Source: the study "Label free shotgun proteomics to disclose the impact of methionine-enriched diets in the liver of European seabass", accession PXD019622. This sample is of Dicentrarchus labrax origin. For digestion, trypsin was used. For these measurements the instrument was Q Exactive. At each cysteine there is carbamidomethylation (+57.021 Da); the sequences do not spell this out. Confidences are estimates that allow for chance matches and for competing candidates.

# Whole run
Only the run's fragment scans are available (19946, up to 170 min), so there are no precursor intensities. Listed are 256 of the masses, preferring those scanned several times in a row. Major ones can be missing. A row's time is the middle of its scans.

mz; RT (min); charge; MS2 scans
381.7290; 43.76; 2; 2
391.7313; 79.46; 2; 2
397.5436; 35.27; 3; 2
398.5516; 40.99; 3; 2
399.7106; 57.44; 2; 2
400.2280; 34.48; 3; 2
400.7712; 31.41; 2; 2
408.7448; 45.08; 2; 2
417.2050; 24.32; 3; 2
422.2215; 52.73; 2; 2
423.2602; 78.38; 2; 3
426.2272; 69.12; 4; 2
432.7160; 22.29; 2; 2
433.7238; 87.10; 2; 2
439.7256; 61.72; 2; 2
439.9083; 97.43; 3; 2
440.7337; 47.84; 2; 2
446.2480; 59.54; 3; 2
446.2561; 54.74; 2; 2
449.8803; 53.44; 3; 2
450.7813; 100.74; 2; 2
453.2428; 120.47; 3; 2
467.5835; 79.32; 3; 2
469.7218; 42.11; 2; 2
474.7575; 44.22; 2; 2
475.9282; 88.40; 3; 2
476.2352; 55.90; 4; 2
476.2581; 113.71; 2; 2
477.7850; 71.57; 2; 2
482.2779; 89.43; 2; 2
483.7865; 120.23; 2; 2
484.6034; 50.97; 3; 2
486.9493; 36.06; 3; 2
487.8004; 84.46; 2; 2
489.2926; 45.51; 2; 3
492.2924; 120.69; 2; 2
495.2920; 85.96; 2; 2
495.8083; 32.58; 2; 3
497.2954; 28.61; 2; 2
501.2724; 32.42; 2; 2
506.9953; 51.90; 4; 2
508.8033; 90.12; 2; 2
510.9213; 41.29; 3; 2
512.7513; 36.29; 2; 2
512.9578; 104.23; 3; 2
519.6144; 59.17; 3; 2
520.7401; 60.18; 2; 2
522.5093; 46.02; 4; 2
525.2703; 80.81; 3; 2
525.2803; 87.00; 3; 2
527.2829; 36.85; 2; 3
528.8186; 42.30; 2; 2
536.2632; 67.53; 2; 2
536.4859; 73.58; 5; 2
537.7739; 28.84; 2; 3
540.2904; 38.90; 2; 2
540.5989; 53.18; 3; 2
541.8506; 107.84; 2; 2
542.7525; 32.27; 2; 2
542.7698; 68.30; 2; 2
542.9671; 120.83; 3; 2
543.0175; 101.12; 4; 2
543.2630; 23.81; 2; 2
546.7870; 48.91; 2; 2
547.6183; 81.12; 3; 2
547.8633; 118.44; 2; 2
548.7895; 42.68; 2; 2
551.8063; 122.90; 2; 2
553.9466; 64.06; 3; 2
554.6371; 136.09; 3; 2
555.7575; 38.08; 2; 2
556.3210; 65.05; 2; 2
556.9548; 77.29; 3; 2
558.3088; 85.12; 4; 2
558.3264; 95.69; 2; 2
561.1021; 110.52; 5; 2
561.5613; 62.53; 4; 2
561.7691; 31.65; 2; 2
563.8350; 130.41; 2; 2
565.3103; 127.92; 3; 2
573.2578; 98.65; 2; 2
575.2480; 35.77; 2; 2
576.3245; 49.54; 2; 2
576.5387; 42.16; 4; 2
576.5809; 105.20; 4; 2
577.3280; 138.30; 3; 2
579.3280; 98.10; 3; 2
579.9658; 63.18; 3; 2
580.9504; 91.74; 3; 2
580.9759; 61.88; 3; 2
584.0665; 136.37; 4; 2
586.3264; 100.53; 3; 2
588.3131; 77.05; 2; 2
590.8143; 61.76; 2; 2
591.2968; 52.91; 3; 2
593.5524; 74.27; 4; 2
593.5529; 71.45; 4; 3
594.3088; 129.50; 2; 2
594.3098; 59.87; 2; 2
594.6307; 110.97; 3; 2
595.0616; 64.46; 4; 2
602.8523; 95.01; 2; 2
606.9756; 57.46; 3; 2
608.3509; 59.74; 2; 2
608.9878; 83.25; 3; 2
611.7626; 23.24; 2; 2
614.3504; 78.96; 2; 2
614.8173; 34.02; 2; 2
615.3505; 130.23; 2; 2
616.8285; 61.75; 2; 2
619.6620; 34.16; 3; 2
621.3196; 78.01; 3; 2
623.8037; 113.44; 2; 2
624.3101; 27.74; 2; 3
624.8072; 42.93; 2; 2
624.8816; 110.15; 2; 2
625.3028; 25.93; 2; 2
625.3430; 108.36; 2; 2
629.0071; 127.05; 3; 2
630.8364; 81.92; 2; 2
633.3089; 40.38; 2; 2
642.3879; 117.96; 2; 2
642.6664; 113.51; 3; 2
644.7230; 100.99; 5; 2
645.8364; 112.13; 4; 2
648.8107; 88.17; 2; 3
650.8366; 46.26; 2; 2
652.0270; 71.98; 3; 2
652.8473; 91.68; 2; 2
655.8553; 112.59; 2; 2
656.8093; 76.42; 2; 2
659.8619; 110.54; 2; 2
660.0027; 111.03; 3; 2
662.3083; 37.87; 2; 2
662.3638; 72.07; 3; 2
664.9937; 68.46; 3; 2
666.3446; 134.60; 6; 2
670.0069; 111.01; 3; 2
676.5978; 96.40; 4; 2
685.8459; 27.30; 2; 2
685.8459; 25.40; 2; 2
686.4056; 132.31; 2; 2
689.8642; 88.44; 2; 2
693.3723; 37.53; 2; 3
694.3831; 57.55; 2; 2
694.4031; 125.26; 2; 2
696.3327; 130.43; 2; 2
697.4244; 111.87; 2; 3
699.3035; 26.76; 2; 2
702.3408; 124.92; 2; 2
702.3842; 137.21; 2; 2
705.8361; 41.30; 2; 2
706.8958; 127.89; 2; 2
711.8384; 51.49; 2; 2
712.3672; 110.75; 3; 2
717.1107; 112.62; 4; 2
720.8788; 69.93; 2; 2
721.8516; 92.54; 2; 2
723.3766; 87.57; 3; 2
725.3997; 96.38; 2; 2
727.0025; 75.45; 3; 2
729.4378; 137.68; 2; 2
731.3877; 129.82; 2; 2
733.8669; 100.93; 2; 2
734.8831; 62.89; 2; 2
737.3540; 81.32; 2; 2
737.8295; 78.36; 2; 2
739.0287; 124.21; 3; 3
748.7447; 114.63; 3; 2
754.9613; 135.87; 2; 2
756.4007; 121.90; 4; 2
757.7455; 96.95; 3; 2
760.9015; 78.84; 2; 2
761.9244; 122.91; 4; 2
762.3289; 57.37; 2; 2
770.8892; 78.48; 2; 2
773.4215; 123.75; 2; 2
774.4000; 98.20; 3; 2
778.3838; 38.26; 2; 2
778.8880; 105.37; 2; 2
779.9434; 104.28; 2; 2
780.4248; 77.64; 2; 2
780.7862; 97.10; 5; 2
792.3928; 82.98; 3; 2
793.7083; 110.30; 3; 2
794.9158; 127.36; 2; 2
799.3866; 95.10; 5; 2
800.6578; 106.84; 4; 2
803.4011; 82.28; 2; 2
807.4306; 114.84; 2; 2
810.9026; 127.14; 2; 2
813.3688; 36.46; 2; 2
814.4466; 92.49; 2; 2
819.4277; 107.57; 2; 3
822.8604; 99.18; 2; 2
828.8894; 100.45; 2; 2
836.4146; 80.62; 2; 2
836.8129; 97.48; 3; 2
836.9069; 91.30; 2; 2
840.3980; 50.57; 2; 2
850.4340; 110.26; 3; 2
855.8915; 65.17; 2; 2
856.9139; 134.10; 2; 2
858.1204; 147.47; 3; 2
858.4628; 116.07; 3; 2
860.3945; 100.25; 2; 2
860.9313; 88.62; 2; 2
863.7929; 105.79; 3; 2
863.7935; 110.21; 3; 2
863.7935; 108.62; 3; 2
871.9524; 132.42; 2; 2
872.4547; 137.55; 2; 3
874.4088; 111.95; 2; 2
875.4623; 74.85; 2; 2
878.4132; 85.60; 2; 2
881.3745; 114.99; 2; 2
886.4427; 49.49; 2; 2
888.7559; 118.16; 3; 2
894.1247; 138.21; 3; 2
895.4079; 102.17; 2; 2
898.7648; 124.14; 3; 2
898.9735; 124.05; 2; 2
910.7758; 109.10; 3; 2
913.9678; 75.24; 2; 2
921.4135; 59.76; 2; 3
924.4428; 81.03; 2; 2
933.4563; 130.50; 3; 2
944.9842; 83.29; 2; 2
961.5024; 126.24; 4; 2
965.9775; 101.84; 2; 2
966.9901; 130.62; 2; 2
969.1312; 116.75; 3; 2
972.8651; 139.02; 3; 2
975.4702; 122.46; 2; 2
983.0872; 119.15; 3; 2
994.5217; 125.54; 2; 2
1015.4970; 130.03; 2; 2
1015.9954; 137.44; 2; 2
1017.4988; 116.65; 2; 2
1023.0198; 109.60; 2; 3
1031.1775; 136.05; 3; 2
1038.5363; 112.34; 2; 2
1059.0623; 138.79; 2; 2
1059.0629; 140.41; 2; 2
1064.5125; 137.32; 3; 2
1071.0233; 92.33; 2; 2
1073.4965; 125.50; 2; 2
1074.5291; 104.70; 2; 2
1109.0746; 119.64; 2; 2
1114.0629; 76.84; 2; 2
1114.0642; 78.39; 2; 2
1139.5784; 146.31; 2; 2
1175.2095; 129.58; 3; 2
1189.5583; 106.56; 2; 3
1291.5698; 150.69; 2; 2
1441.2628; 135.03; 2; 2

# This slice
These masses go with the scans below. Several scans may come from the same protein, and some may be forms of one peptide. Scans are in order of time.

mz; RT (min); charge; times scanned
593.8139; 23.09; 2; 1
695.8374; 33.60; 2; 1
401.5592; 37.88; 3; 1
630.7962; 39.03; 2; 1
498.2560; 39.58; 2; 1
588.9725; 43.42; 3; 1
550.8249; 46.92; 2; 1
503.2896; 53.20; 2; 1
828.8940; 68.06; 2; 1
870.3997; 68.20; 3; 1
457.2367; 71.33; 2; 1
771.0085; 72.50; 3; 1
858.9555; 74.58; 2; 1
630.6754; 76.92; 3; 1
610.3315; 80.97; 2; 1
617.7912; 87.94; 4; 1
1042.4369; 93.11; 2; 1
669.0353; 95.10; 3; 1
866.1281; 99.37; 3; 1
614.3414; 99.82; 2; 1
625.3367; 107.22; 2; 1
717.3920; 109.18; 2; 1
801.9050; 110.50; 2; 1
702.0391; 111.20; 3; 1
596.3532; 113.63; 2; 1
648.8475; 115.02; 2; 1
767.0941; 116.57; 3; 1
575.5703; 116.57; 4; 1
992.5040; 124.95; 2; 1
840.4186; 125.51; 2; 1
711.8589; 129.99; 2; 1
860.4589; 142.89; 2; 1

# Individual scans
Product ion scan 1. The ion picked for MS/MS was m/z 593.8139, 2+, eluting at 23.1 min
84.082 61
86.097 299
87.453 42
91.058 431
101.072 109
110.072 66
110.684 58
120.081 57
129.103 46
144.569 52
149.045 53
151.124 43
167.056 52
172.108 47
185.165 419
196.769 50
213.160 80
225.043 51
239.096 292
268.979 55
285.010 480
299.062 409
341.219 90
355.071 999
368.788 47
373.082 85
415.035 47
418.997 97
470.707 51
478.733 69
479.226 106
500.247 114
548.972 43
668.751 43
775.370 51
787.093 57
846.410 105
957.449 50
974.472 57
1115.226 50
Best match: LVQAFQHTDK - 0.90
Protein: Peroxiredoxin-1 (A0A8C4GTT2)
Fragment assignments: y4 at 500.247; y6 at 775.370; y7 at 846.410; y8 at 974.472; b2 at 213.160; b3 at 341.219; y1-18 at 129.103; y8-17 at 957.449; y8-18^2+ at 478.733; y8-17^2+ at 479.226; a2 at 185.165; imm K-17 at 84.082; imm L/I at 86.097; imm Q at 101.072; imm H at 110.072; imm F at 120.081

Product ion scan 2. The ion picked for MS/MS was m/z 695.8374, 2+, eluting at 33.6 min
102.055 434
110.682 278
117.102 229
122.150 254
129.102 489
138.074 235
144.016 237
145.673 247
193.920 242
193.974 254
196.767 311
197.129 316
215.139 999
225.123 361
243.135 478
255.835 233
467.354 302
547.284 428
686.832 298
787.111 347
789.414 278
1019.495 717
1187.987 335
Best match: ELETELEDERK - 0.90
Protein: Myosin heavy chain 11 (myh11a, A0A8C4HPL7)
Fragment assignments: y4 at 547.284; y6 at 789.414; y8 at 1019.495; b2 at 243.135; y1-18 at 129.102; b2-18 at 225.123; a1 at 102.055; a2 at 215.139; parent-18^2+ at 686.832

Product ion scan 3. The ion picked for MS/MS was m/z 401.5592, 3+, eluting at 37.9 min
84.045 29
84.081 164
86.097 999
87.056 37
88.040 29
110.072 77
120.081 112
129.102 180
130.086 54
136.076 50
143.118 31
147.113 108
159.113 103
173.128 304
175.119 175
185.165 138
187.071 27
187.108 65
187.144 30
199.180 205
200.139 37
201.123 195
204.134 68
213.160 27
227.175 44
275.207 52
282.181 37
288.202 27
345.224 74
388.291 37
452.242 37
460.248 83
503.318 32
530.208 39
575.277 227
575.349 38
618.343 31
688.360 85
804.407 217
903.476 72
Best match: VSLVGEDDLKK - 0.99
Protein: Protein scribble homolog (A0A8C4F9Y3)
Fragment assignments: y1 at 147.113; y2 at 275.207; y3 at 388.291; y4 at 503.318; y5 at 618.343; y7 at 804.407; y8 at 903.476; y8^2+ at 452.242; b2 at 187.108; y1-18 at 129.102; y1-17 at 130.086; b3-18 at 282.181; a2 at 159.113; internal SL-28 at 173.128; internal LV-28 at 185.165; internal GE at 187.071; internal SL at 201.123; internal LV at 213.160; imm E-18 at 84.045; imm K-17 at 84.081; imm L/I at 86.097; imm D at 88.040

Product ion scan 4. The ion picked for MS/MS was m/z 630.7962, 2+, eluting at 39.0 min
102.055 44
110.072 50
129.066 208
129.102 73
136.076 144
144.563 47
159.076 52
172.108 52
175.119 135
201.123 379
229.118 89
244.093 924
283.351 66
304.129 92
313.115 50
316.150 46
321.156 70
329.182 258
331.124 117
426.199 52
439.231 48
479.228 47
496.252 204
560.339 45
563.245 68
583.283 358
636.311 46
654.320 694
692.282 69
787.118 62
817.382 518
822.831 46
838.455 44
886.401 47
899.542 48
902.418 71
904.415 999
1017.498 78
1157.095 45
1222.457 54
Best match: AGDISYASGTYR - 0.99
Protein: Arsenite methyltransferase (zgc:153372, A0A8C4E4D1)
Fragment assignments: y1 at 175.119; y3 at 439.231; y4 at 496.252; y5 at 583.283; y6 at 654.320; y7 at 817.382; y8 at 904.415; y9 at 1017.498; b2 at 129.066; b3 at 244.093; y2-17 at 321.156; y4-17 at 479.228; y6-18 at 636.311; y8-18 at 886.401; b5-18 at 426.199; internal AS at 159.076; internal IS at 201.123; internal DI at 229.118; internal DIS at 316.150; imm Y at 136.076

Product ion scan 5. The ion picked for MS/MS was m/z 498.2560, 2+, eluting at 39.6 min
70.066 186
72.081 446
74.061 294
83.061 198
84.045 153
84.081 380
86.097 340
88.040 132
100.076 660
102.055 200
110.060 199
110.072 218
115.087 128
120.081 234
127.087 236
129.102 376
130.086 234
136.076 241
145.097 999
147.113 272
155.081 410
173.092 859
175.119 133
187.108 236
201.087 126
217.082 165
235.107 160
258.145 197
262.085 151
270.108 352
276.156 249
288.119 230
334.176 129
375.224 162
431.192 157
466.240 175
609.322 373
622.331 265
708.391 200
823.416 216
Best match: ATDVSFVEK - 0.99
Protein: Myosin heavy chain 11 (myh11a, A0A8C4HPL7)
Fragment assignments: y1 at 147.113; y2 at 276.156; y3 at 375.224; y5 at 609.322; y6 at 708.391; y7 at 823.416; b2 at 173.092; b3 at 288.119; y1-18 at 129.102; y1-17 at 130.086; y2-18 at 258.145; b2-18 at 155.081; b3-18 at 270.108; a2 at 145.097; internal VS at 187.108; internal TD at 217.082; internal SF at 235.107; internal VSF at 334.176; imm V at 72.081; imm T at 74.061; imm E-18 at 84.045; imm K-17 at 84.081; imm D at 88.040; imm E at 102.055; imm F at 120.081

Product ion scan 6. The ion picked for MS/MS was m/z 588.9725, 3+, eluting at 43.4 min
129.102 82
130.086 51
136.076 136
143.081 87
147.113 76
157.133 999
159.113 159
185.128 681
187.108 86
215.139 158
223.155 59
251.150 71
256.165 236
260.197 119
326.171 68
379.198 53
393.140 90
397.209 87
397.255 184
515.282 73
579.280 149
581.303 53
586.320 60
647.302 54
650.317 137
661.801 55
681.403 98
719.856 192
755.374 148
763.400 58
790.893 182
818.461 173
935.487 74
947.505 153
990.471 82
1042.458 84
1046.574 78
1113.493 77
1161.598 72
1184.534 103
Best match: ALAAGGYDVEHNAVHIK - 0.99
Protein: H15 domain-containing protein (A0A8P4G9L9)
Fragment assignments: y1 at 147.113; y2 at 260.197; y3 at 397.255; y6 at 681.403; y7 at 818.461; y8 at 947.505; y9 at 1046.574; y10 at 1161.598; y10^2+ at 581.303; y13^2+ at 719.856; y14^2+ at 755.374; y15^2+ at 790.893; b2 at 185.128; b3 at 256.165; y1-18 at 129.102; y1-17 at 130.086; a2 at 157.133; internal AA at 143.081; internal HI-28 at 223.155; internal HI at 251.150; internal GGYD at 393.140; imm Y at 136.076

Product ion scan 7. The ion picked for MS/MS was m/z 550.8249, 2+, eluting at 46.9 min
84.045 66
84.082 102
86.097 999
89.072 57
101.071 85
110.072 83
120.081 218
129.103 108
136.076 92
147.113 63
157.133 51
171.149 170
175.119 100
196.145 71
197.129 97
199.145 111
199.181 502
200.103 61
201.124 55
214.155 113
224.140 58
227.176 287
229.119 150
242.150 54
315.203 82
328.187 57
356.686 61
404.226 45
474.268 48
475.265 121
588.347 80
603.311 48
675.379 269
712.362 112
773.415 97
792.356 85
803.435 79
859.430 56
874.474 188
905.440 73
Best match: LLAQSLAQTR - 0.98
Protein: BAR/IMD domain-containing adapter protein 2 (baiap2a, A0A8C4HL90)
Fragment assignments: y1 at 175.119; y3 at 404.226; y4 at 475.265; y5 at 588.347; y6 at 675.379; y7 at 803.435; y8 at 874.474; b2 at 227.176; a2 at 199.181; internal AQ at 200.103; internal SL at 201.124; imm Q-17 at 84.045; imm L/I at 86.097; imm Q at 101.071

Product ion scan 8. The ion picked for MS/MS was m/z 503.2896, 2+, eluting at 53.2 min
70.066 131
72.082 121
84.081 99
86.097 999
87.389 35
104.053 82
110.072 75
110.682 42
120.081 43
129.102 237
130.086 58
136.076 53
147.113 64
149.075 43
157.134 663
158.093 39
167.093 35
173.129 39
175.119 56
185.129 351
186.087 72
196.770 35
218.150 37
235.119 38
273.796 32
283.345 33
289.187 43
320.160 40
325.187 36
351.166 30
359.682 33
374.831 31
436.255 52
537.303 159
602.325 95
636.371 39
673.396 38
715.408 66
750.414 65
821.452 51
Best match: ALANVTFAAK - 0.99
Protein: BAR/IMD domain-containing adapter protein 2 (baiap2a, A0A8C4HL90)
Fragment assignments: y1 at 147.113; y2 at 218.150; y3 at 289.187; y4 at 436.255; y5 at 537.303; y6 at 636.371; y7 at 750.414; y8 at 821.452; b2 at 185.129; y1-18 at 129.102; y1-17 at 130.086; a2 at 157.134; internal AN-28 at 158.093; internal AN at 186.087; internal TFA at 320.160; imm V at 72.082; imm K-17 at 84.081; imm L/I at 86.097; imm F at 120.081

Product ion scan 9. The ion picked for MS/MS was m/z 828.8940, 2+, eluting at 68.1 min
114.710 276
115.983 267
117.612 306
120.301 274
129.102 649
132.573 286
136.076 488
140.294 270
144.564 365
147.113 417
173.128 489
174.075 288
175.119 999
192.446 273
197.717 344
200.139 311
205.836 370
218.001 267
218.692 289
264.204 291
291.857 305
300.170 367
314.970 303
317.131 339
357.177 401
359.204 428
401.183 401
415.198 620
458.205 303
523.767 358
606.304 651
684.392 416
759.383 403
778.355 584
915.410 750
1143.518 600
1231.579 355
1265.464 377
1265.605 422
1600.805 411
Best match: IWDVVEHGDIGCTR - 0.99
Protein: Complement component c3b, tandem duplicate 1 (LOC127354096, A0A8C4GSL5)
Fragment assignments: y1 at 175.119; y5 at 606.304; y7 at 778.355; y8 at 915.410; y8^2+ at 458.205; y10 at 1143.518; b2 at 300.170; b3 at 415.198; internal WDV at 401.183

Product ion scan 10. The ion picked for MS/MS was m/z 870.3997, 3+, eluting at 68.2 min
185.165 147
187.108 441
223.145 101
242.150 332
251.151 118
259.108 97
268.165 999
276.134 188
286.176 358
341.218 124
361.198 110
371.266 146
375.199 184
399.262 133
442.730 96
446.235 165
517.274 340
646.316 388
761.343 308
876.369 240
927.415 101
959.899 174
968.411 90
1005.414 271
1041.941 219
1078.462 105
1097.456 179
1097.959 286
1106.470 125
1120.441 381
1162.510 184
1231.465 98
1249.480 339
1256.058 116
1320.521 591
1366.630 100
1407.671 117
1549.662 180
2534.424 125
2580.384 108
Best match: VSVIQFQEETKAEDEDDEAAAER - 0.99
Protein: Protein scribble homolog (A0A8C4F9Y3)
Fragment assignments: y3 at 375.199; y4 at 446.235; y5 at 517.274; y6 at 646.316; y7 at 761.343; y8 at 876.369; y9 at 1005.414; y10 at 1120.441; y11 at 1249.480; y12 at 1320.521; y14 at 1549.662; y17^2+ at 968.411; y18^2+ at 1041.941; y20^2+ at 1162.510; b2 at 187.108; b3 at 286.176; b4 at 399.262; y11-18 at 1231.465; y17-17^2+ at 959.899; y19-17^2+ at 1097.456; b3-18 at 268.165; a4 at 371.266; internal IQ at 242.150; internal QF at 276.134; internal VIQ at 341.218; y19-17^2+ M+1 at 1097.959

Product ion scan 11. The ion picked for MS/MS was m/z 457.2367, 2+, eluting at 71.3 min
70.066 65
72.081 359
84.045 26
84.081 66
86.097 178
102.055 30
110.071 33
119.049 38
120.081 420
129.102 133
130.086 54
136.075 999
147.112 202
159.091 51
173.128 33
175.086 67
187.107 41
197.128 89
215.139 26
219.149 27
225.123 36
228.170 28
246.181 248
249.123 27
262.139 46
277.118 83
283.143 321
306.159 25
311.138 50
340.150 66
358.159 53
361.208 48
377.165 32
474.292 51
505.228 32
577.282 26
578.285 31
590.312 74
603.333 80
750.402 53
Best match: YFEIDVK - 0.99
Protein: Protein scribble homolog (A0A8C4F9Y3)
Fragment assignments: y1 at 147.112; y2 at 246.181; y3 at 361.208; y4 at 474.292; y5 at 603.333; y6 at 750.402; b2 at 311.138; y1-18 at 129.102; y1-17 at 130.086; y2-18 at 228.170; a2 at 283.143; internal FE-28 at 249.123; internal FE at 277.118; internal EID-18 at 340.150; internal EID at 358.159; internal FEID at 505.228; imm V at 72.081; imm E-18 at 84.045; imm K-17 at 84.081; imm L/I at 86.097; imm E at 102.055; imm F at 120.081; imm Y at 136.075

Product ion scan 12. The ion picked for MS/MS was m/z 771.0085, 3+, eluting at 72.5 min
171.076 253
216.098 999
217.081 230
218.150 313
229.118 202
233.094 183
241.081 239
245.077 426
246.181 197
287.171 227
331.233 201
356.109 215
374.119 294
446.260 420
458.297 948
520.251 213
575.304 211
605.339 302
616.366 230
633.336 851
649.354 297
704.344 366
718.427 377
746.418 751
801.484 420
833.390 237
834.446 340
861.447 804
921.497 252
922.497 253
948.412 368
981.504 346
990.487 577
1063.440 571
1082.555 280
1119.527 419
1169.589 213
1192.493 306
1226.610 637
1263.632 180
Best match: AREYLLDEEEDDEEEDLAK - 0.99
Protein: Protein scribble homolog (A0A8C4F9Y3)
Fragment assignments: y2 at 218.150; y3 at 331.233; y4 at 446.260; y5 at 575.304; y6 at 704.344; y7 at 833.390; y8 at 948.412; y9 at 1063.440; y10 at 1192.493; b4 at 520.251; b5 at 633.336; b6 at 746.418; b7 at 861.447; b8 at 990.487; b9 at 1119.527; a5 at 605.339; a6 at 718.427; internal DE-28 at 217.081; internal LD at 229.118; internal DE at 245.077; internal DEE-18 at 356.109; internal DEE at 374.119

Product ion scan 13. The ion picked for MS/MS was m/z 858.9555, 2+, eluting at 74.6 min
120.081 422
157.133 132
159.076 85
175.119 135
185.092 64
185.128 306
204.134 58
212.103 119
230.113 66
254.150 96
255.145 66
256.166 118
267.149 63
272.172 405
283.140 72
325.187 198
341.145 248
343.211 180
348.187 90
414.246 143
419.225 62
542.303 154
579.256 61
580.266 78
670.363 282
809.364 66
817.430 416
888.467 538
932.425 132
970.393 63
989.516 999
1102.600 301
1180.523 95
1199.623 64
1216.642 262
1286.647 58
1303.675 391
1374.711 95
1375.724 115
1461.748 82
Best match: LAASASNLTAFQQAAPR - 0.99
Protein: Aspartyl aminopeptidase (dnpep, A0A8C4I9X2)
Fragment assignments: y1 at 175.119; y2 at 272.172; y3 at 343.211; y4 at 414.246; y5 at 542.303; y6 at 670.363; y7 at 817.430; y8 at 888.467; y9 at 989.516; y10 at 1102.600; y11 at 1216.642; y14 at 1461.748; b2 at 185.128; b3 at 256.166; b14 at 1374.711; y2-17 at 255.145; y11-17 at 1199.623; b4-18 at 325.187; b13-17 at 1286.647; a2 at 157.133; internal AS at 159.076; internal AAS-18 at 212.103; internal AAS at 230.113; imm F at 120.081; b14 M+1 at 1375.724

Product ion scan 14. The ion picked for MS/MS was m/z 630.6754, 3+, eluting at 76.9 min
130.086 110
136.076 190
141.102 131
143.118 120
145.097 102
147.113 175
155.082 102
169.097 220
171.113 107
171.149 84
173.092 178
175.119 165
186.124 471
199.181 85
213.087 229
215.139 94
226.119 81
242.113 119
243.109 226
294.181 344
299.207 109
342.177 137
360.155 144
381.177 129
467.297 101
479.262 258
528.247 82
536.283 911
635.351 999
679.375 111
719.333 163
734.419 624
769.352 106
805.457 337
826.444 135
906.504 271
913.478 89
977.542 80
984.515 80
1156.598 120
Best match: IGKPAPDFSATAVVGGQFK - 0.99
Protein: Peroxiredoxin-1 (A0A8C4GTT2)
Fragment assignments: y1 at 147.113; y2 at 294.181; y4 at 479.262; y5 at 536.283; y6 at 635.351; y7 at 734.419; y8 at 805.457; y9 at 906.504; y10 at 977.542; b2 at 171.113; b3 at 299.207; b5 at 467.297; b7 at 679.375; b8 at 826.444; b9 at 913.478; b10 at 984.515; b12 at 1156.598; y1-17 at 130.086; b3-18^2+ at 141.102; a2 at 143.118; internal AT-28 at 145.097; internal AT-18 at 155.082; internal PA at 169.097; internal AT at 173.092; internal GK at 186.124; internal PD at 213.087; internal GGQ at 243.109; internal VGGQ at 342.177; internal PDF at 360.155; internal PAPD at 381.177; internal PAPDF at 528.247

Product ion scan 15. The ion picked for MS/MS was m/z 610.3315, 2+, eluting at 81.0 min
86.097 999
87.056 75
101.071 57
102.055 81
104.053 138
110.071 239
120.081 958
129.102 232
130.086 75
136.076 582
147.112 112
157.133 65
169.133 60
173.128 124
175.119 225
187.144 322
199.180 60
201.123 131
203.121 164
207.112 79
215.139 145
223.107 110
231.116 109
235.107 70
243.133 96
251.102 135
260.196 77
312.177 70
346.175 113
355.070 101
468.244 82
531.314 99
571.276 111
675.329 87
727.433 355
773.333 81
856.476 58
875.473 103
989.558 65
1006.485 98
Best match: TISENLGGTLSK - 0.35 / ITEEIRACVK at M+1 - 0.10
Protein: Leucine-rich repeat flightless-interacting protein 1 (lrrfip1b, A0A8C4DIQ3), if the peptide is right
Fragment assignments, taking the likeliest candidate: y1 at 147.112; b2 at 215.139; y1-18 at 129.102; y1-17 at 130.086; a2 at 187.144; imm L/I at 86.097; imm N at 87.056; imm E at 102.055

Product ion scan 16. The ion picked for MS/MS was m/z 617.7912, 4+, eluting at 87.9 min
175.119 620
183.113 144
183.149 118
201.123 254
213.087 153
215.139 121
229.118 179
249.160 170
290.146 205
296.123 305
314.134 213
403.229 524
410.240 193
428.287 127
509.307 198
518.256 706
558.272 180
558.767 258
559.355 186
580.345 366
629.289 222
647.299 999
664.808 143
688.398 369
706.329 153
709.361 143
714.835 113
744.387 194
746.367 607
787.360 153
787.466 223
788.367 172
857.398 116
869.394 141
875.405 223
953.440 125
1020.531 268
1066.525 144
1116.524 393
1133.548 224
Best match: QFEHLNHLNPDTFEVEDLDR - 0.90
Protein: Nucleobindin 2 (A0A8C4DTY6)
Fragment assignments: y1 at 175.119; y2 at 290.146; y3 at 403.229; y4 at 518.256; y5 at 647.299; y6 at 746.367; y7 at 875.405; b9 at 1133.548; y5-18 at 629.289; y7-18 at 857.398; b9-17 at 1116.524; b9-18^2+ at 558.272; b9-17^2+ at 558.767; b11-17^2+ at 664.808; b12-18^2+ at 714.835; b13-18^2+ at 788.367; internal EV-28 at 201.123; internal PD at 213.087; internal EV at 229.118; internal PDT-18 at 296.123; internal PDT at 314.134

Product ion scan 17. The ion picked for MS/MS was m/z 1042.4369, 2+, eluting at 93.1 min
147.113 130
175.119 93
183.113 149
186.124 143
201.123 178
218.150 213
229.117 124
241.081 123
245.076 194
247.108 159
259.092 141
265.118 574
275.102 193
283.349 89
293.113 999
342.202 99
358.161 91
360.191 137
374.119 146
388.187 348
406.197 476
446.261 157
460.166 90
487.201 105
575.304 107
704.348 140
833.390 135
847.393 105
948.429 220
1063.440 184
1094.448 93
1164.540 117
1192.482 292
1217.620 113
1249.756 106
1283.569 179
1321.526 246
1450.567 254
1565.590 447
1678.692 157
Relative to scan 12, the neutral mass is about 227.14 Da lighter. The peaks in common include that scan's y2, y4, y5, y6, y7, y9 and y10. Moved by the same mass: scan 12's b4 to 293.113 (b2 here), b5 to 406.197 (b3 here).
Best match: EYLLDEEEDDEEEDLAK - 0.99
Protein: Protein scribble homolog (A0A8C4F9Y3)
Fragment assignments: y1 at 147.113; y2 at 218.150; y4 at 446.261; y5 at 575.304; y6 at 704.348; y7 at 833.390; y9 at 1063.440; y10 at 1192.482; y11 at 1321.526; y12 at 1450.567; y13 at 1565.590; y14 at 1678.692; b2 at 293.113; b3 at 406.197; y2-17 at 201.123; b2-18 at 275.102; b3-18 at 388.187; a2 at 265.118; internal LD at 229.117; internal EE-18 at 241.081; internal DE at 245.076; internal EE at 259.092; internal LLD at 342.202; internal LDE at 358.161; internal DEE at 374.119; internal LDEE at 487.201

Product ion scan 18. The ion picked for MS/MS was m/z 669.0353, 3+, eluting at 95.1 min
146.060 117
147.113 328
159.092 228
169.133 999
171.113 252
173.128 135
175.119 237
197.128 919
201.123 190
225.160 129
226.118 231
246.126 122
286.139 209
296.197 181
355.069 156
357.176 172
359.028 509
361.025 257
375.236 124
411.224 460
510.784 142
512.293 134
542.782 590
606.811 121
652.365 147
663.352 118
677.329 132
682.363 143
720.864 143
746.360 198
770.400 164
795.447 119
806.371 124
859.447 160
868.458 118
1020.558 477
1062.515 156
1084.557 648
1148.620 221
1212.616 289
Best match: LGVPVVDIGAPQLSM[Oxidation]HSIR - 0.99
Protein: Aspartyl aminopeptidase (dnpep, A0A8C4I9X2)
Fragment assignments: y1 at 175.119; y3 at 375.236; y4 at 512.293; y6 at 746.360; y7 at 859.447; y9 at 1084.557; y9^2+ at 542.782; y11 at 1212.616; y11^2+ at 606.811; y12^2+ at 663.352; y13^2+ at 720.864; y14^2+ at 770.400; y16^2+ at 868.458; b2 at 171.113; y6-64 at 682.363; y7-64 at 795.447; y9-64 at 1020.558; y9-64^2+ at 510.784; y11-64 at 1148.620; internal GAP at 226.118; internal DIG at 286.139; internal VPV at 296.197; internal DIGA at 357.176; internal PVVD at 411.224

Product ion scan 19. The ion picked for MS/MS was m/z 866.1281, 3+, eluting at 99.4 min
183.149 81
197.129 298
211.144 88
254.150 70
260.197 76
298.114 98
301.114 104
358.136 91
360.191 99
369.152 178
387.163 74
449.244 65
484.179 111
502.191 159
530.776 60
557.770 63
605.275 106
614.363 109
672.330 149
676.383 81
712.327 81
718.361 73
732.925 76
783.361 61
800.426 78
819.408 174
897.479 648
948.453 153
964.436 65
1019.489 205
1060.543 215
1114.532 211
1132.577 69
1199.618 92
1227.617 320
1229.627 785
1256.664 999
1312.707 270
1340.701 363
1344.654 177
Best match: LEQRPNSMTGLIPVYPGESAAPIR - 0.90
Protein: Protein scribble homolog (A0A8C4F9Y3)
Fragment assignments: y6 at 614.363; y8 at 800.426; y9 at 897.479; y9^2+ at 449.244; y10 at 1060.543; y10^2+ at 530.776; y12 at 1256.664; b10 at 1114.532; b10^2+ at 557.770; b11 at 1227.617; b12 at 1340.701; a11 at 1199.618; a12 at 1312.707; internal IP-28 at 183.149; internal PV at 197.129; internal IP at 211.144; internal PVY at 360.191

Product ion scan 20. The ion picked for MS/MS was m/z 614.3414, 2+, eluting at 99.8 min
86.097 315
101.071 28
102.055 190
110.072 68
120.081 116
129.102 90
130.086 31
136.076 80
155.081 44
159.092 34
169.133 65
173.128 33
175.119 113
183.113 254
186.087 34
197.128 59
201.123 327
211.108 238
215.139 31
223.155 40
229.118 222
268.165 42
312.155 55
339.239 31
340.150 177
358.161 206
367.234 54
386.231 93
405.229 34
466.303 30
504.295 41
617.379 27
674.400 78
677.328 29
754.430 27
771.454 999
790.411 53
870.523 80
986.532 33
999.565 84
Best match: EVEVPGLVVMR - 0.99
Protein: Phytanoyl-CoA dioxygenase, peroxisomal (phyh, A0A8P4K2P9)
Fragment assignments: y1 at 175.119; y3 at 405.229; y4 at 504.295; y5 at 617.379; y6 at 674.400; y7 at 771.454; y7^2+ at 386.231; y8 at 870.523; y9 at 999.565; b2 at 229.118; b3 at 358.161; y7-17 at 754.430; b2-18 at 211.108; b3-18 at 340.150; a1 at 102.055; a2 at 201.123; internal PG at 155.081; internal VP-28 at 169.133; internal VP at 197.128; internal PGL at 268.165; internal VPGL at 367.234; internal PGLVV at 466.303; imm L/I at 86.097

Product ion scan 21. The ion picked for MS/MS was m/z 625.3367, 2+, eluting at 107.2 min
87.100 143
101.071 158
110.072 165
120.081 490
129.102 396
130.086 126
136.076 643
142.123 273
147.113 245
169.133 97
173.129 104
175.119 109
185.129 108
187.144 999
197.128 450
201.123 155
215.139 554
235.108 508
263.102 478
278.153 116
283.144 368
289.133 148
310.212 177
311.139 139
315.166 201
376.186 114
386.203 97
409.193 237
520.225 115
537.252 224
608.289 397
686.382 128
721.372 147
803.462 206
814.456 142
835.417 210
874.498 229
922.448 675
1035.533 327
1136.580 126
Best match: ITISNLAQMMK - 0.99
Protein: Syntaxin binding protein 3 (stxbp3, A0A8C4GL94)
Fragment assignments: y1 at 147.113; y2 at 278.153; y3 at 409.193; y4 at 537.252; y5 at 608.289; y6 at 721.372; y7 at 835.417; y8 at 922.448; y9 at 1035.533; y10 at 1136.580; b2 at 215.139; y1-18 at 129.102; y1-17 at 130.086; y4-17 at 520.225; b2-18 at 197.128; b3-18 at 310.212; a2 at 187.144; internal IS-28 at 173.129; internal LA at 185.129; internal IS at 201.123; internal ISN at 315.166; internal SNLA at 386.203; imm Q at 101.071

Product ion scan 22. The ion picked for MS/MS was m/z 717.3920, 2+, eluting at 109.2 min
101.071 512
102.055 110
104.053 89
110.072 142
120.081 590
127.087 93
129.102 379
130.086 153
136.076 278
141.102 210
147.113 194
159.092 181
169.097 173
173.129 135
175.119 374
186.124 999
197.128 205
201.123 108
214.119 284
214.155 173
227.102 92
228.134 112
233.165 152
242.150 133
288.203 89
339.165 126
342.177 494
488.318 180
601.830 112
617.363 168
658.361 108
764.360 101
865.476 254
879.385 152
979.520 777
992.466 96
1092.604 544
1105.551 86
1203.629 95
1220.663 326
Best match: NVQINFTESLLR - 0.99
Protein: Programmed cell death 10b (LOC127353916, A0A8C4F4W0)
Fragment assignments: y1 at 175.119; y2 at 288.203; y4 at 488.318; y5 at 617.363; y7 at 865.476; y8 at 979.520; y9 at 1092.604; y10 at 1220.663; b2 at 214.119; b3 at 342.177; y10-17 at 1203.629; y10-18^2+ at 601.830; a2 at 186.124; internal SL-28 at 173.129; internal SL at 201.123; internal QI-28 at 214.155; internal VQ at 228.134; internal QI at 242.150; imm Q at 101.071; imm E at 102.055; imm F at 120.081

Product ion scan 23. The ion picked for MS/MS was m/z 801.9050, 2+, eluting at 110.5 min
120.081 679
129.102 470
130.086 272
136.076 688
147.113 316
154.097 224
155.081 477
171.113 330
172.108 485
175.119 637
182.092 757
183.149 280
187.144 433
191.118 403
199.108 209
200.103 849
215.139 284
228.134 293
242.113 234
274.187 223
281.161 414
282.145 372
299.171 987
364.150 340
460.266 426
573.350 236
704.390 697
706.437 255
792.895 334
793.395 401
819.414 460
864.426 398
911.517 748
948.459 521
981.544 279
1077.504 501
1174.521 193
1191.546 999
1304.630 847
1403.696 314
Best match: QAVLNEEDMLWVR - 0.99
Protein: Syntaxin binding protein 3 (stxbp3, A0A8C4GL94)
Fragment assignments: y1 at 175.119; y2 at 274.187; y3 at 460.266; y4 at 573.350; y5 at 704.390; y6 at 819.414; y7 at 948.459; y8 at 1077.504; y9 at 1191.546; y10 at 1304.630; y11 at 1403.696; b2 at 200.103; b3 at 299.171; y9-17 at 1174.521; b2-18 at 182.092; b3-18 at 281.161; b3-17 at 282.145; a2 at 172.108; parent-18^2+ at 792.895; internal AV at 171.113; internal LN at 228.134; parent-18^2+ M+1 at 793.395

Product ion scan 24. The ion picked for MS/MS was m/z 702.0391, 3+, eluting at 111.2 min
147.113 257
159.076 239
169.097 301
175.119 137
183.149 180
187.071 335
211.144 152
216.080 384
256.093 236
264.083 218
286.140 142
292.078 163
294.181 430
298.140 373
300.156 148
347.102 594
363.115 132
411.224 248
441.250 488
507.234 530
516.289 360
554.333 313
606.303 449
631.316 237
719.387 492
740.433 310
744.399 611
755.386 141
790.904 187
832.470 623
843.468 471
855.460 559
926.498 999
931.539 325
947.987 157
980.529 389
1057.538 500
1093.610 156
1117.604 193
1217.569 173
Best match: LPAELADATELHVLDVAGNR - 0.99
Protein: Protein scribble homolog (A0A8C4F9Y3)
Fragment assignments: y1 at 175.119; y5 at 516.289; y6 at 631.316; y7 at 744.399; y8 at 843.468; y9 at 980.529; y10 at 1093.610; y14^2+ at 755.386; y15^2+ at 790.904; b2 at 211.144; b4 at 411.224; a2 at 183.149; internal DVA at 286.140; internal PAE at 298.140; internal LAD at 300.156
Probably mixed in: GECMADSVLFFK (2+, m/z 702.32): y1 at 147.113; b2 at 187.071; y2 at 294.181; b3 at 347.102; y3 at 441.250; y4 at 554.333; y6 at 740.433; y7 at 855.460; y8 at 926.498; y9 at 1057.538; y10 at 1217.569

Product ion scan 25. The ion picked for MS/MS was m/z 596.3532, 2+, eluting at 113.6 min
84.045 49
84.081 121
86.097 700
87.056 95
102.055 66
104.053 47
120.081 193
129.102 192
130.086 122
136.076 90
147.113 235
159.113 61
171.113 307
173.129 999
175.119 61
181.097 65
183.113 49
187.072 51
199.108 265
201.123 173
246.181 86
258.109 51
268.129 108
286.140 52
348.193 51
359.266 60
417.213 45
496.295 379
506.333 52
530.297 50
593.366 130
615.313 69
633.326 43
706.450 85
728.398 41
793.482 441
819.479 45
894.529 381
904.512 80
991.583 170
Best match: SLPTSLSFLVK - 0.99
Protein: Protein scribble homolog (A0A8C4F9Y3)
Fragment assignments: y1 at 147.113; y2 at 246.181; y3 at 359.266; y4 at 506.333; y5 at 593.366; y6 at 706.450; y7 at 793.482; y8 at 894.529; y9 at 991.583; y9^2+ at 496.295; b2 at 201.123; y1-18 at 129.102; y1-17 at 130.086; b2-18 at 183.113; a2 at 173.129; internal PT-28 at 171.113; internal PT-18 at 181.097; internal PT at 199.108; internal PTS-18 at 268.129; internal PTS at 286.140; internal LSF at 348.193; internal PTSLSF at 633.326; imm K-17 at 84.081; imm L/I at 86.097; imm F at 120.081

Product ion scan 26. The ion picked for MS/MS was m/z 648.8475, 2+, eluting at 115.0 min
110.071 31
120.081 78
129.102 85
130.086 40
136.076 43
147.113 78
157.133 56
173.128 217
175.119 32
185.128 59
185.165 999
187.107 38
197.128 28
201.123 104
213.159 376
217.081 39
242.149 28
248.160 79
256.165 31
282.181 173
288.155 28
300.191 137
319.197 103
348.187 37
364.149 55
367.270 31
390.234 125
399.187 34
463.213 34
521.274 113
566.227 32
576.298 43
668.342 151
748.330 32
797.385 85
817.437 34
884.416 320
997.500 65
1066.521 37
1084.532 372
Best match: LVSLSEFMAATK - 0.99
Protein: Nucleobindin 2 (A0A8C4DTY6)
Fragment assignments: y1 at 147.113; y2 at 248.160; y3 at 319.197; y4 at 390.234; y5 at 521.274; y6 at 668.342; y7 at 797.385; y8 at 884.416; y9 at 997.500; y10 at 1084.532; b2 at 213.159; b3 at 300.191; y1-18 at 129.102; y1-17 at 130.086; y10-18 at 1066.521; b3-18 at 282.181; a2 at 185.165; internal SL-28 at 173.128; internal VS at 187.107; internal SL at 201.123; internal SE at 217.081; internal SLS at 288.155; internal SEF at 364.149; imm F at 120.081
Probably mixed in: IAAATIGNANILLQIDNSK (3+, m/z 647.36): b2 at 185.128; b3 at 256.165; y3 at 348.187; y4 at 463.213; y5 at 576.298; y7 at 817.437

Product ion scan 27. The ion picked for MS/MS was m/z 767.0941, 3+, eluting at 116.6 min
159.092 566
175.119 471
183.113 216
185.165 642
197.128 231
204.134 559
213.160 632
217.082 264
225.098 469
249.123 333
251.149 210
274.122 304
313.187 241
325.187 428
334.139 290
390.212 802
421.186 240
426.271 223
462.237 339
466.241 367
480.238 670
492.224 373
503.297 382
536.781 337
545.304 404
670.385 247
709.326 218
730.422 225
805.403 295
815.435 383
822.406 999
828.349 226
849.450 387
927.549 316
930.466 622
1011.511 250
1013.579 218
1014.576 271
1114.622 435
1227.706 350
Best match: HSLQENLHLITSPVQVIWGK - 0.99
Protein: acylglycerol lipase (LOC127371258, A0A8P4KHD5)
Fragment assignments: y2 at 204.134; y3 at 390.212; y4 at 503.297; y6 at 730.422; y9 at 1013.579; y10 at 1114.622; y11 at 1227.706; b2 at 225.098; b4 at 466.241; b6 at 709.326; b7 at 822.406; b8^2+ at 480.238; b9^2+ at 536.781; b15^2+ at 849.450; internal VI-28 at 185.165; internal PV at 197.128; internal VI at 213.160; internal LH at 251.149; internal PVQ at 325.187; imm W at 159.092; y9 M+1 at 1014.576
Probably mixed in: LAQCLQQIGDELDGNVELQR (3+, m/z 767.05): y1 at 175.119; b3 at 313.187; y4 at 545.304; y7 at 815.435; y8 at 930.466

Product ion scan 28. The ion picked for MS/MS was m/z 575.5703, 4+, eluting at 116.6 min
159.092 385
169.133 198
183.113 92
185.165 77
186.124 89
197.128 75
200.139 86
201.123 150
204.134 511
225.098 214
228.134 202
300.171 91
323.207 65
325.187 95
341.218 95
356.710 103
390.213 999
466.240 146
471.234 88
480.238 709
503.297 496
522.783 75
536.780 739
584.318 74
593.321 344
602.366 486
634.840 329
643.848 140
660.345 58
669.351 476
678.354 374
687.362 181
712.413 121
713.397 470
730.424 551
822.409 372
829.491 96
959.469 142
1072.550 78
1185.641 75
Same neutral mass as scan 27, in a different charge state and at about the same time. Shared peaks include scan 27's b4, b7, b8^2+, b9^2+, y2, y3, y4 and y6.
Best match: HSLQENLHLITSPVQVIWGK - 0.99
Protein: acylglycerol lipase (LOC127371258, A0A8P4KHD5)
Fragment assignments: y2 at 204.134; y3 at 390.213; y4 at 503.297; y5 at 602.366; y6 at 730.424; y7 at 829.491; b2 at 225.098; b4 at 466.240; b7 at 822.409; b8 at 959.469; b8^2+ at 480.238; b9 at 1072.550; b9^2+ at 536.780; b10 at 1185.641; b10^2+ at 593.321; b11^2+ at 643.848; b12^2+ at 687.362; y2-18 at 186.124; y6-17 at 713.397; b8-18^2+ at 471.234; b10-18^2+ at 584.318; b11-18^2+ at 634.840; b12-18^2+ at 678.354; internal PV-28 at 169.133; internal SL-18 at 183.113; internal PV at 197.128; internal NL-28 at 200.139; internal SL at 201.123; internal NL at 228.134; internal IW at 300.171; internal PVQ at 325.187; internal QVI at 341.218; imm W at 159.092

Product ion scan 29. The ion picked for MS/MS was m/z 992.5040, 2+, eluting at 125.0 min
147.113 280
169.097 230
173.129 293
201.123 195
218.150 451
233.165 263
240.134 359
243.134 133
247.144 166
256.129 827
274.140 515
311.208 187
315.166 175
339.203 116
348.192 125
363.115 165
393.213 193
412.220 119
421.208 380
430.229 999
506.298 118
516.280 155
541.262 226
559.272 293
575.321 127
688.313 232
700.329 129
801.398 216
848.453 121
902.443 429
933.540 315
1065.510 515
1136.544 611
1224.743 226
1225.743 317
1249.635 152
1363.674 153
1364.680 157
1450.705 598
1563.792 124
Best match: SSVFISNLAYTLEEPDAK - 0.99
Protein: Spliceosome associated factor 3, U4/U6 recycling protein (sart3, A0A8C4GVF6)
Fragment assignments: y1 at 147.113; y2 at 218.150; y4 at 430.229; y5 at 559.272; y6 at 688.313; y7 at 801.398; y8 at 902.443; y9 at 1065.510; y10 at 1136.544; y11 at 1249.635; y12 at 1363.674; y13 at 1450.705; y14 at 1563.792; b3 at 274.140; b4 at 421.208; b8 at 848.453; y2-17 at 201.123; y3-18 at 315.166; y4-18 at 412.220; y5-18 at 541.262; b3-18 at 256.129; b5-18 at 516.280; a4 at 393.213; internal LE at 243.134; internal VF at 247.144; internal FIS at 348.192; y12 M+1 at 1364.680

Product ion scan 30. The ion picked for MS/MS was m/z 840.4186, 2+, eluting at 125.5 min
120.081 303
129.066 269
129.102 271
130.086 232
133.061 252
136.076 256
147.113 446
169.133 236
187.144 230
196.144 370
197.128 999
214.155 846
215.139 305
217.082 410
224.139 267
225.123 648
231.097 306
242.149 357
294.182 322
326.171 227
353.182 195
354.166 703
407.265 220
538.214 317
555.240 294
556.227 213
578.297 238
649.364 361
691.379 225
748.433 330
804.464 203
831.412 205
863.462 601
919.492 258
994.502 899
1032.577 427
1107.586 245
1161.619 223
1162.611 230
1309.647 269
Best match: QLESDIMDVNQIFK - 0.99
Protein: Syntaxin-12 (LOC127372022, A0A8P4KF72)
Fragment assignments: y1 at 147.113; y2 at 294.182; y3 at 407.265; y5 at 649.364; y6 at 748.433; y7 at 863.462; y8 at 994.502; y9 at 1107.586; y11 at 1309.647; b2 at 242.149; y1-18 at 129.102; y1-17 at 130.086; b2-18 at 224.139; b2-17 at 225.123; b3-18 at 353.182; b3-17 at 354.166; b5-18 at 555.240; b5-17 at 556.227; a2 at 214.155; parent-18^2+ at 831.412; internal ES at 217.082; imm F at 120.081

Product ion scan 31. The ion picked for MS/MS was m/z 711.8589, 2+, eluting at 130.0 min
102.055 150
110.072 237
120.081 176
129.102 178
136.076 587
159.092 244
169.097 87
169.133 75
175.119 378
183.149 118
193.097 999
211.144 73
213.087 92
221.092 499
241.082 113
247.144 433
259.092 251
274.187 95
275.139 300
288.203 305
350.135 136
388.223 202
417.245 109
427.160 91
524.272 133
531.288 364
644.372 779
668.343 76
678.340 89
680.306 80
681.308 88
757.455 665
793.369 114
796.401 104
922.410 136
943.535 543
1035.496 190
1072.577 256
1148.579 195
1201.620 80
Best match: GYEEWLLNEIR at M+1 - 0.90
Protein: Actinin, alpha 1 (A0A8C4GJX6)
Fragment assignments: y1 at 175.119; y2 at 288.203; y3 at 417.245; y4 at 531.288; y5 at 644.372; y6 at 757.455; y7 at 943.535; y8 at 1072.577; y9 at 1201.620; b2 at 221.092; b3 at 350.135; a2 at 193.097; internal EE-18 at 241.082; internal EE at 259.092; imm E at 102.055; imm Y at 136.076; imm W at 159.092

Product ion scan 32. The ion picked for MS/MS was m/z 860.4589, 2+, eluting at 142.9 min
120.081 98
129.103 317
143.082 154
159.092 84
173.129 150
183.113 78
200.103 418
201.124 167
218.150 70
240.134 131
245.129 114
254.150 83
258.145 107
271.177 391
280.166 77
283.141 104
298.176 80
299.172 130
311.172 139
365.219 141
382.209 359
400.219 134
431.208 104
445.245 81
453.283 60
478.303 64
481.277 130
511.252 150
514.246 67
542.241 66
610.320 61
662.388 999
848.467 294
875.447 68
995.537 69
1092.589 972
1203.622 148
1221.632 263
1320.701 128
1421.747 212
Best match: not identified

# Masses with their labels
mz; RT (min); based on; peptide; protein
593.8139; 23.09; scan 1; LVQAFQHTDK; Peroxiredoxin-1 (A0A8C4GTT2)
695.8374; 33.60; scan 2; ELETELEDERK; myh11a
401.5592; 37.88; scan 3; VSLVGEDDLKK; Protein scribble homolog (A0A8C4F9Y3)
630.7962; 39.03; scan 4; AGDISYASGTYR; Arsenite methyltransferase (A0A8C4E4D1)
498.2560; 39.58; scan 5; ATDVSFVEK; myh11a
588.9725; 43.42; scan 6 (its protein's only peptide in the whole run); ALAAGGYDVEHNAVHIK; H15 domain-containing protein (A0A8P4G9L9) (rests on one peptide)
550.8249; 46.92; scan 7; LLAQSLAQTR; baiap2a
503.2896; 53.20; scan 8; ALANVTFAAK; baiap2a
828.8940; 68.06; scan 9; IWDVVEHGDIGCTR; Complement component c3b, tandem duplicate 1 (A0A8C4GSL5)
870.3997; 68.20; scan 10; VSVIQFQEETKAEDEDDEAAAER; Protein scribble homolog (A0A8C4F9Y3)
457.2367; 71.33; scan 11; YFEIDVK; Protein scribble homolog (A0A8C4F9Y3)
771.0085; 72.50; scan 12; AREYLLDEEEDDEEEDLAK; Protein scribble homolog (A0A8C4F9Y3)
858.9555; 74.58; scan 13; LAASASNLTAFQQAAPR; dnpep
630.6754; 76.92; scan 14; IGKPAPDFSATAVVGGQFK; Peroxiredoxin-1 (A0A8C4GTT2)
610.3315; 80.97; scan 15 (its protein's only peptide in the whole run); TISENLGGTLSK (only a guess); lrrfip1b, if the peptide is right (rests on one peptide)
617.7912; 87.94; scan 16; QFEHLNHLNPDTFEVEDLDR; Nucleobindin 2 (A0A8C4DTY6)
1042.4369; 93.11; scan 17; EYLLDEEEDDEEEDLAK; Protein scribble homolog (A0A8C4F9Y3)
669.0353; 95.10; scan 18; LGVPVVDIGAPQLSM[Oxidation]HSIR; dnpep
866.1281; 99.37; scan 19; LEQRPNSMTGLIPVYPGESAAPIR; Protein scribble homolog (A0A8C4F9Y3)
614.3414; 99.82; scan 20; EVEVPGLVVMR; phyh
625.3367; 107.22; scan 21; ITISNLAQMMK; stxbp3
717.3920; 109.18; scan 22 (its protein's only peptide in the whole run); NVQINFTESLLR; Programmed cell death 10b (A0A8C4F4W0) (rests on one peptide)
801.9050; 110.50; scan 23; QAVLNEEDMLWVR; stxbp3
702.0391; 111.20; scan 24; LPAELADATELHVLDVAGNR; Protein scribble homolog (A0A8C4F9Y3)
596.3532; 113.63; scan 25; SLPTSLSFLVK; Protein scribble homolog (A0A8C4F9Y3)
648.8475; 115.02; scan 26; LVSLSEFMAATK; Nucleobindin 2 (A0A8C4DTY6)
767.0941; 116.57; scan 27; HSLQENLHLITSPVQVIWGK; acylglycerol lipase (A0A8P4KHD5)
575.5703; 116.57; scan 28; HSLQENLHLITSPVQVIWGK; acylglycerol lipase (A0A8P4KHD5)
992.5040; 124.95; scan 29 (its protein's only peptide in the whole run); SSVFISNLAYTLEEPDAK; sart3 (rests on one peptide)
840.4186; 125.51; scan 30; QLESDIMDVNQIFK; Syntaxin-12 (A0A8P4KF72)
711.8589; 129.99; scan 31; GYEEWLLNEIR at M+1; Actinin, alpha 1 (A0A8C4GJX6)
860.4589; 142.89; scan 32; unknown; -

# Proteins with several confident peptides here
- Scans 1 and 14: 2 peptides of Peroxiredoxin-1 (A0A8C4GTT2). These scans cover residues 8-26 and 160-169 of its 199 residues.
- Scans 2 and 5: 2 peptides of Myosin heavy chain 11 (myh11a, A0A8C4HPL7). These scans cover residues 551-559 and 1607-1617 of its 1943 residues.
- Scans 3, 10, 11, 12, 17, 19, 24 and 25: 8 peptides of Protein scribble homolog (A0A8C4F9Y3). These scans cover residues 165-175, 350-369, 444-466, 1411-1417, 1428-1438, 1451-1469 and 1538-1561 of its 1765 residues.
- Scans 7 and 8: 2 peptides of BAR/IMD domain-containing adapter protein 2 (baiap2a, A0A8C4HL90). These scans cover residues 47-56 and 499-508 of its 555 residues.
- Scans 13 and 18: 2 peptides of Aspartyl aminopeptidase (dnpep, A0A8C4I9X2). These scans cover residues 353-369 and 455-473 of its 505 residues.
- Scans 16 and 26: 2 peptides of Nucleobindin 2 (A0A8C4DTY6). These scans cover residues 135-154 and 309-320 of its 445 residues.
- Scans 21 and 23: 2 peptides of Syntaxin binding protein 3 (stxbp3, A0A8C4GL94). These scans cover residues 275-287 and 318-328 of its 592 residues.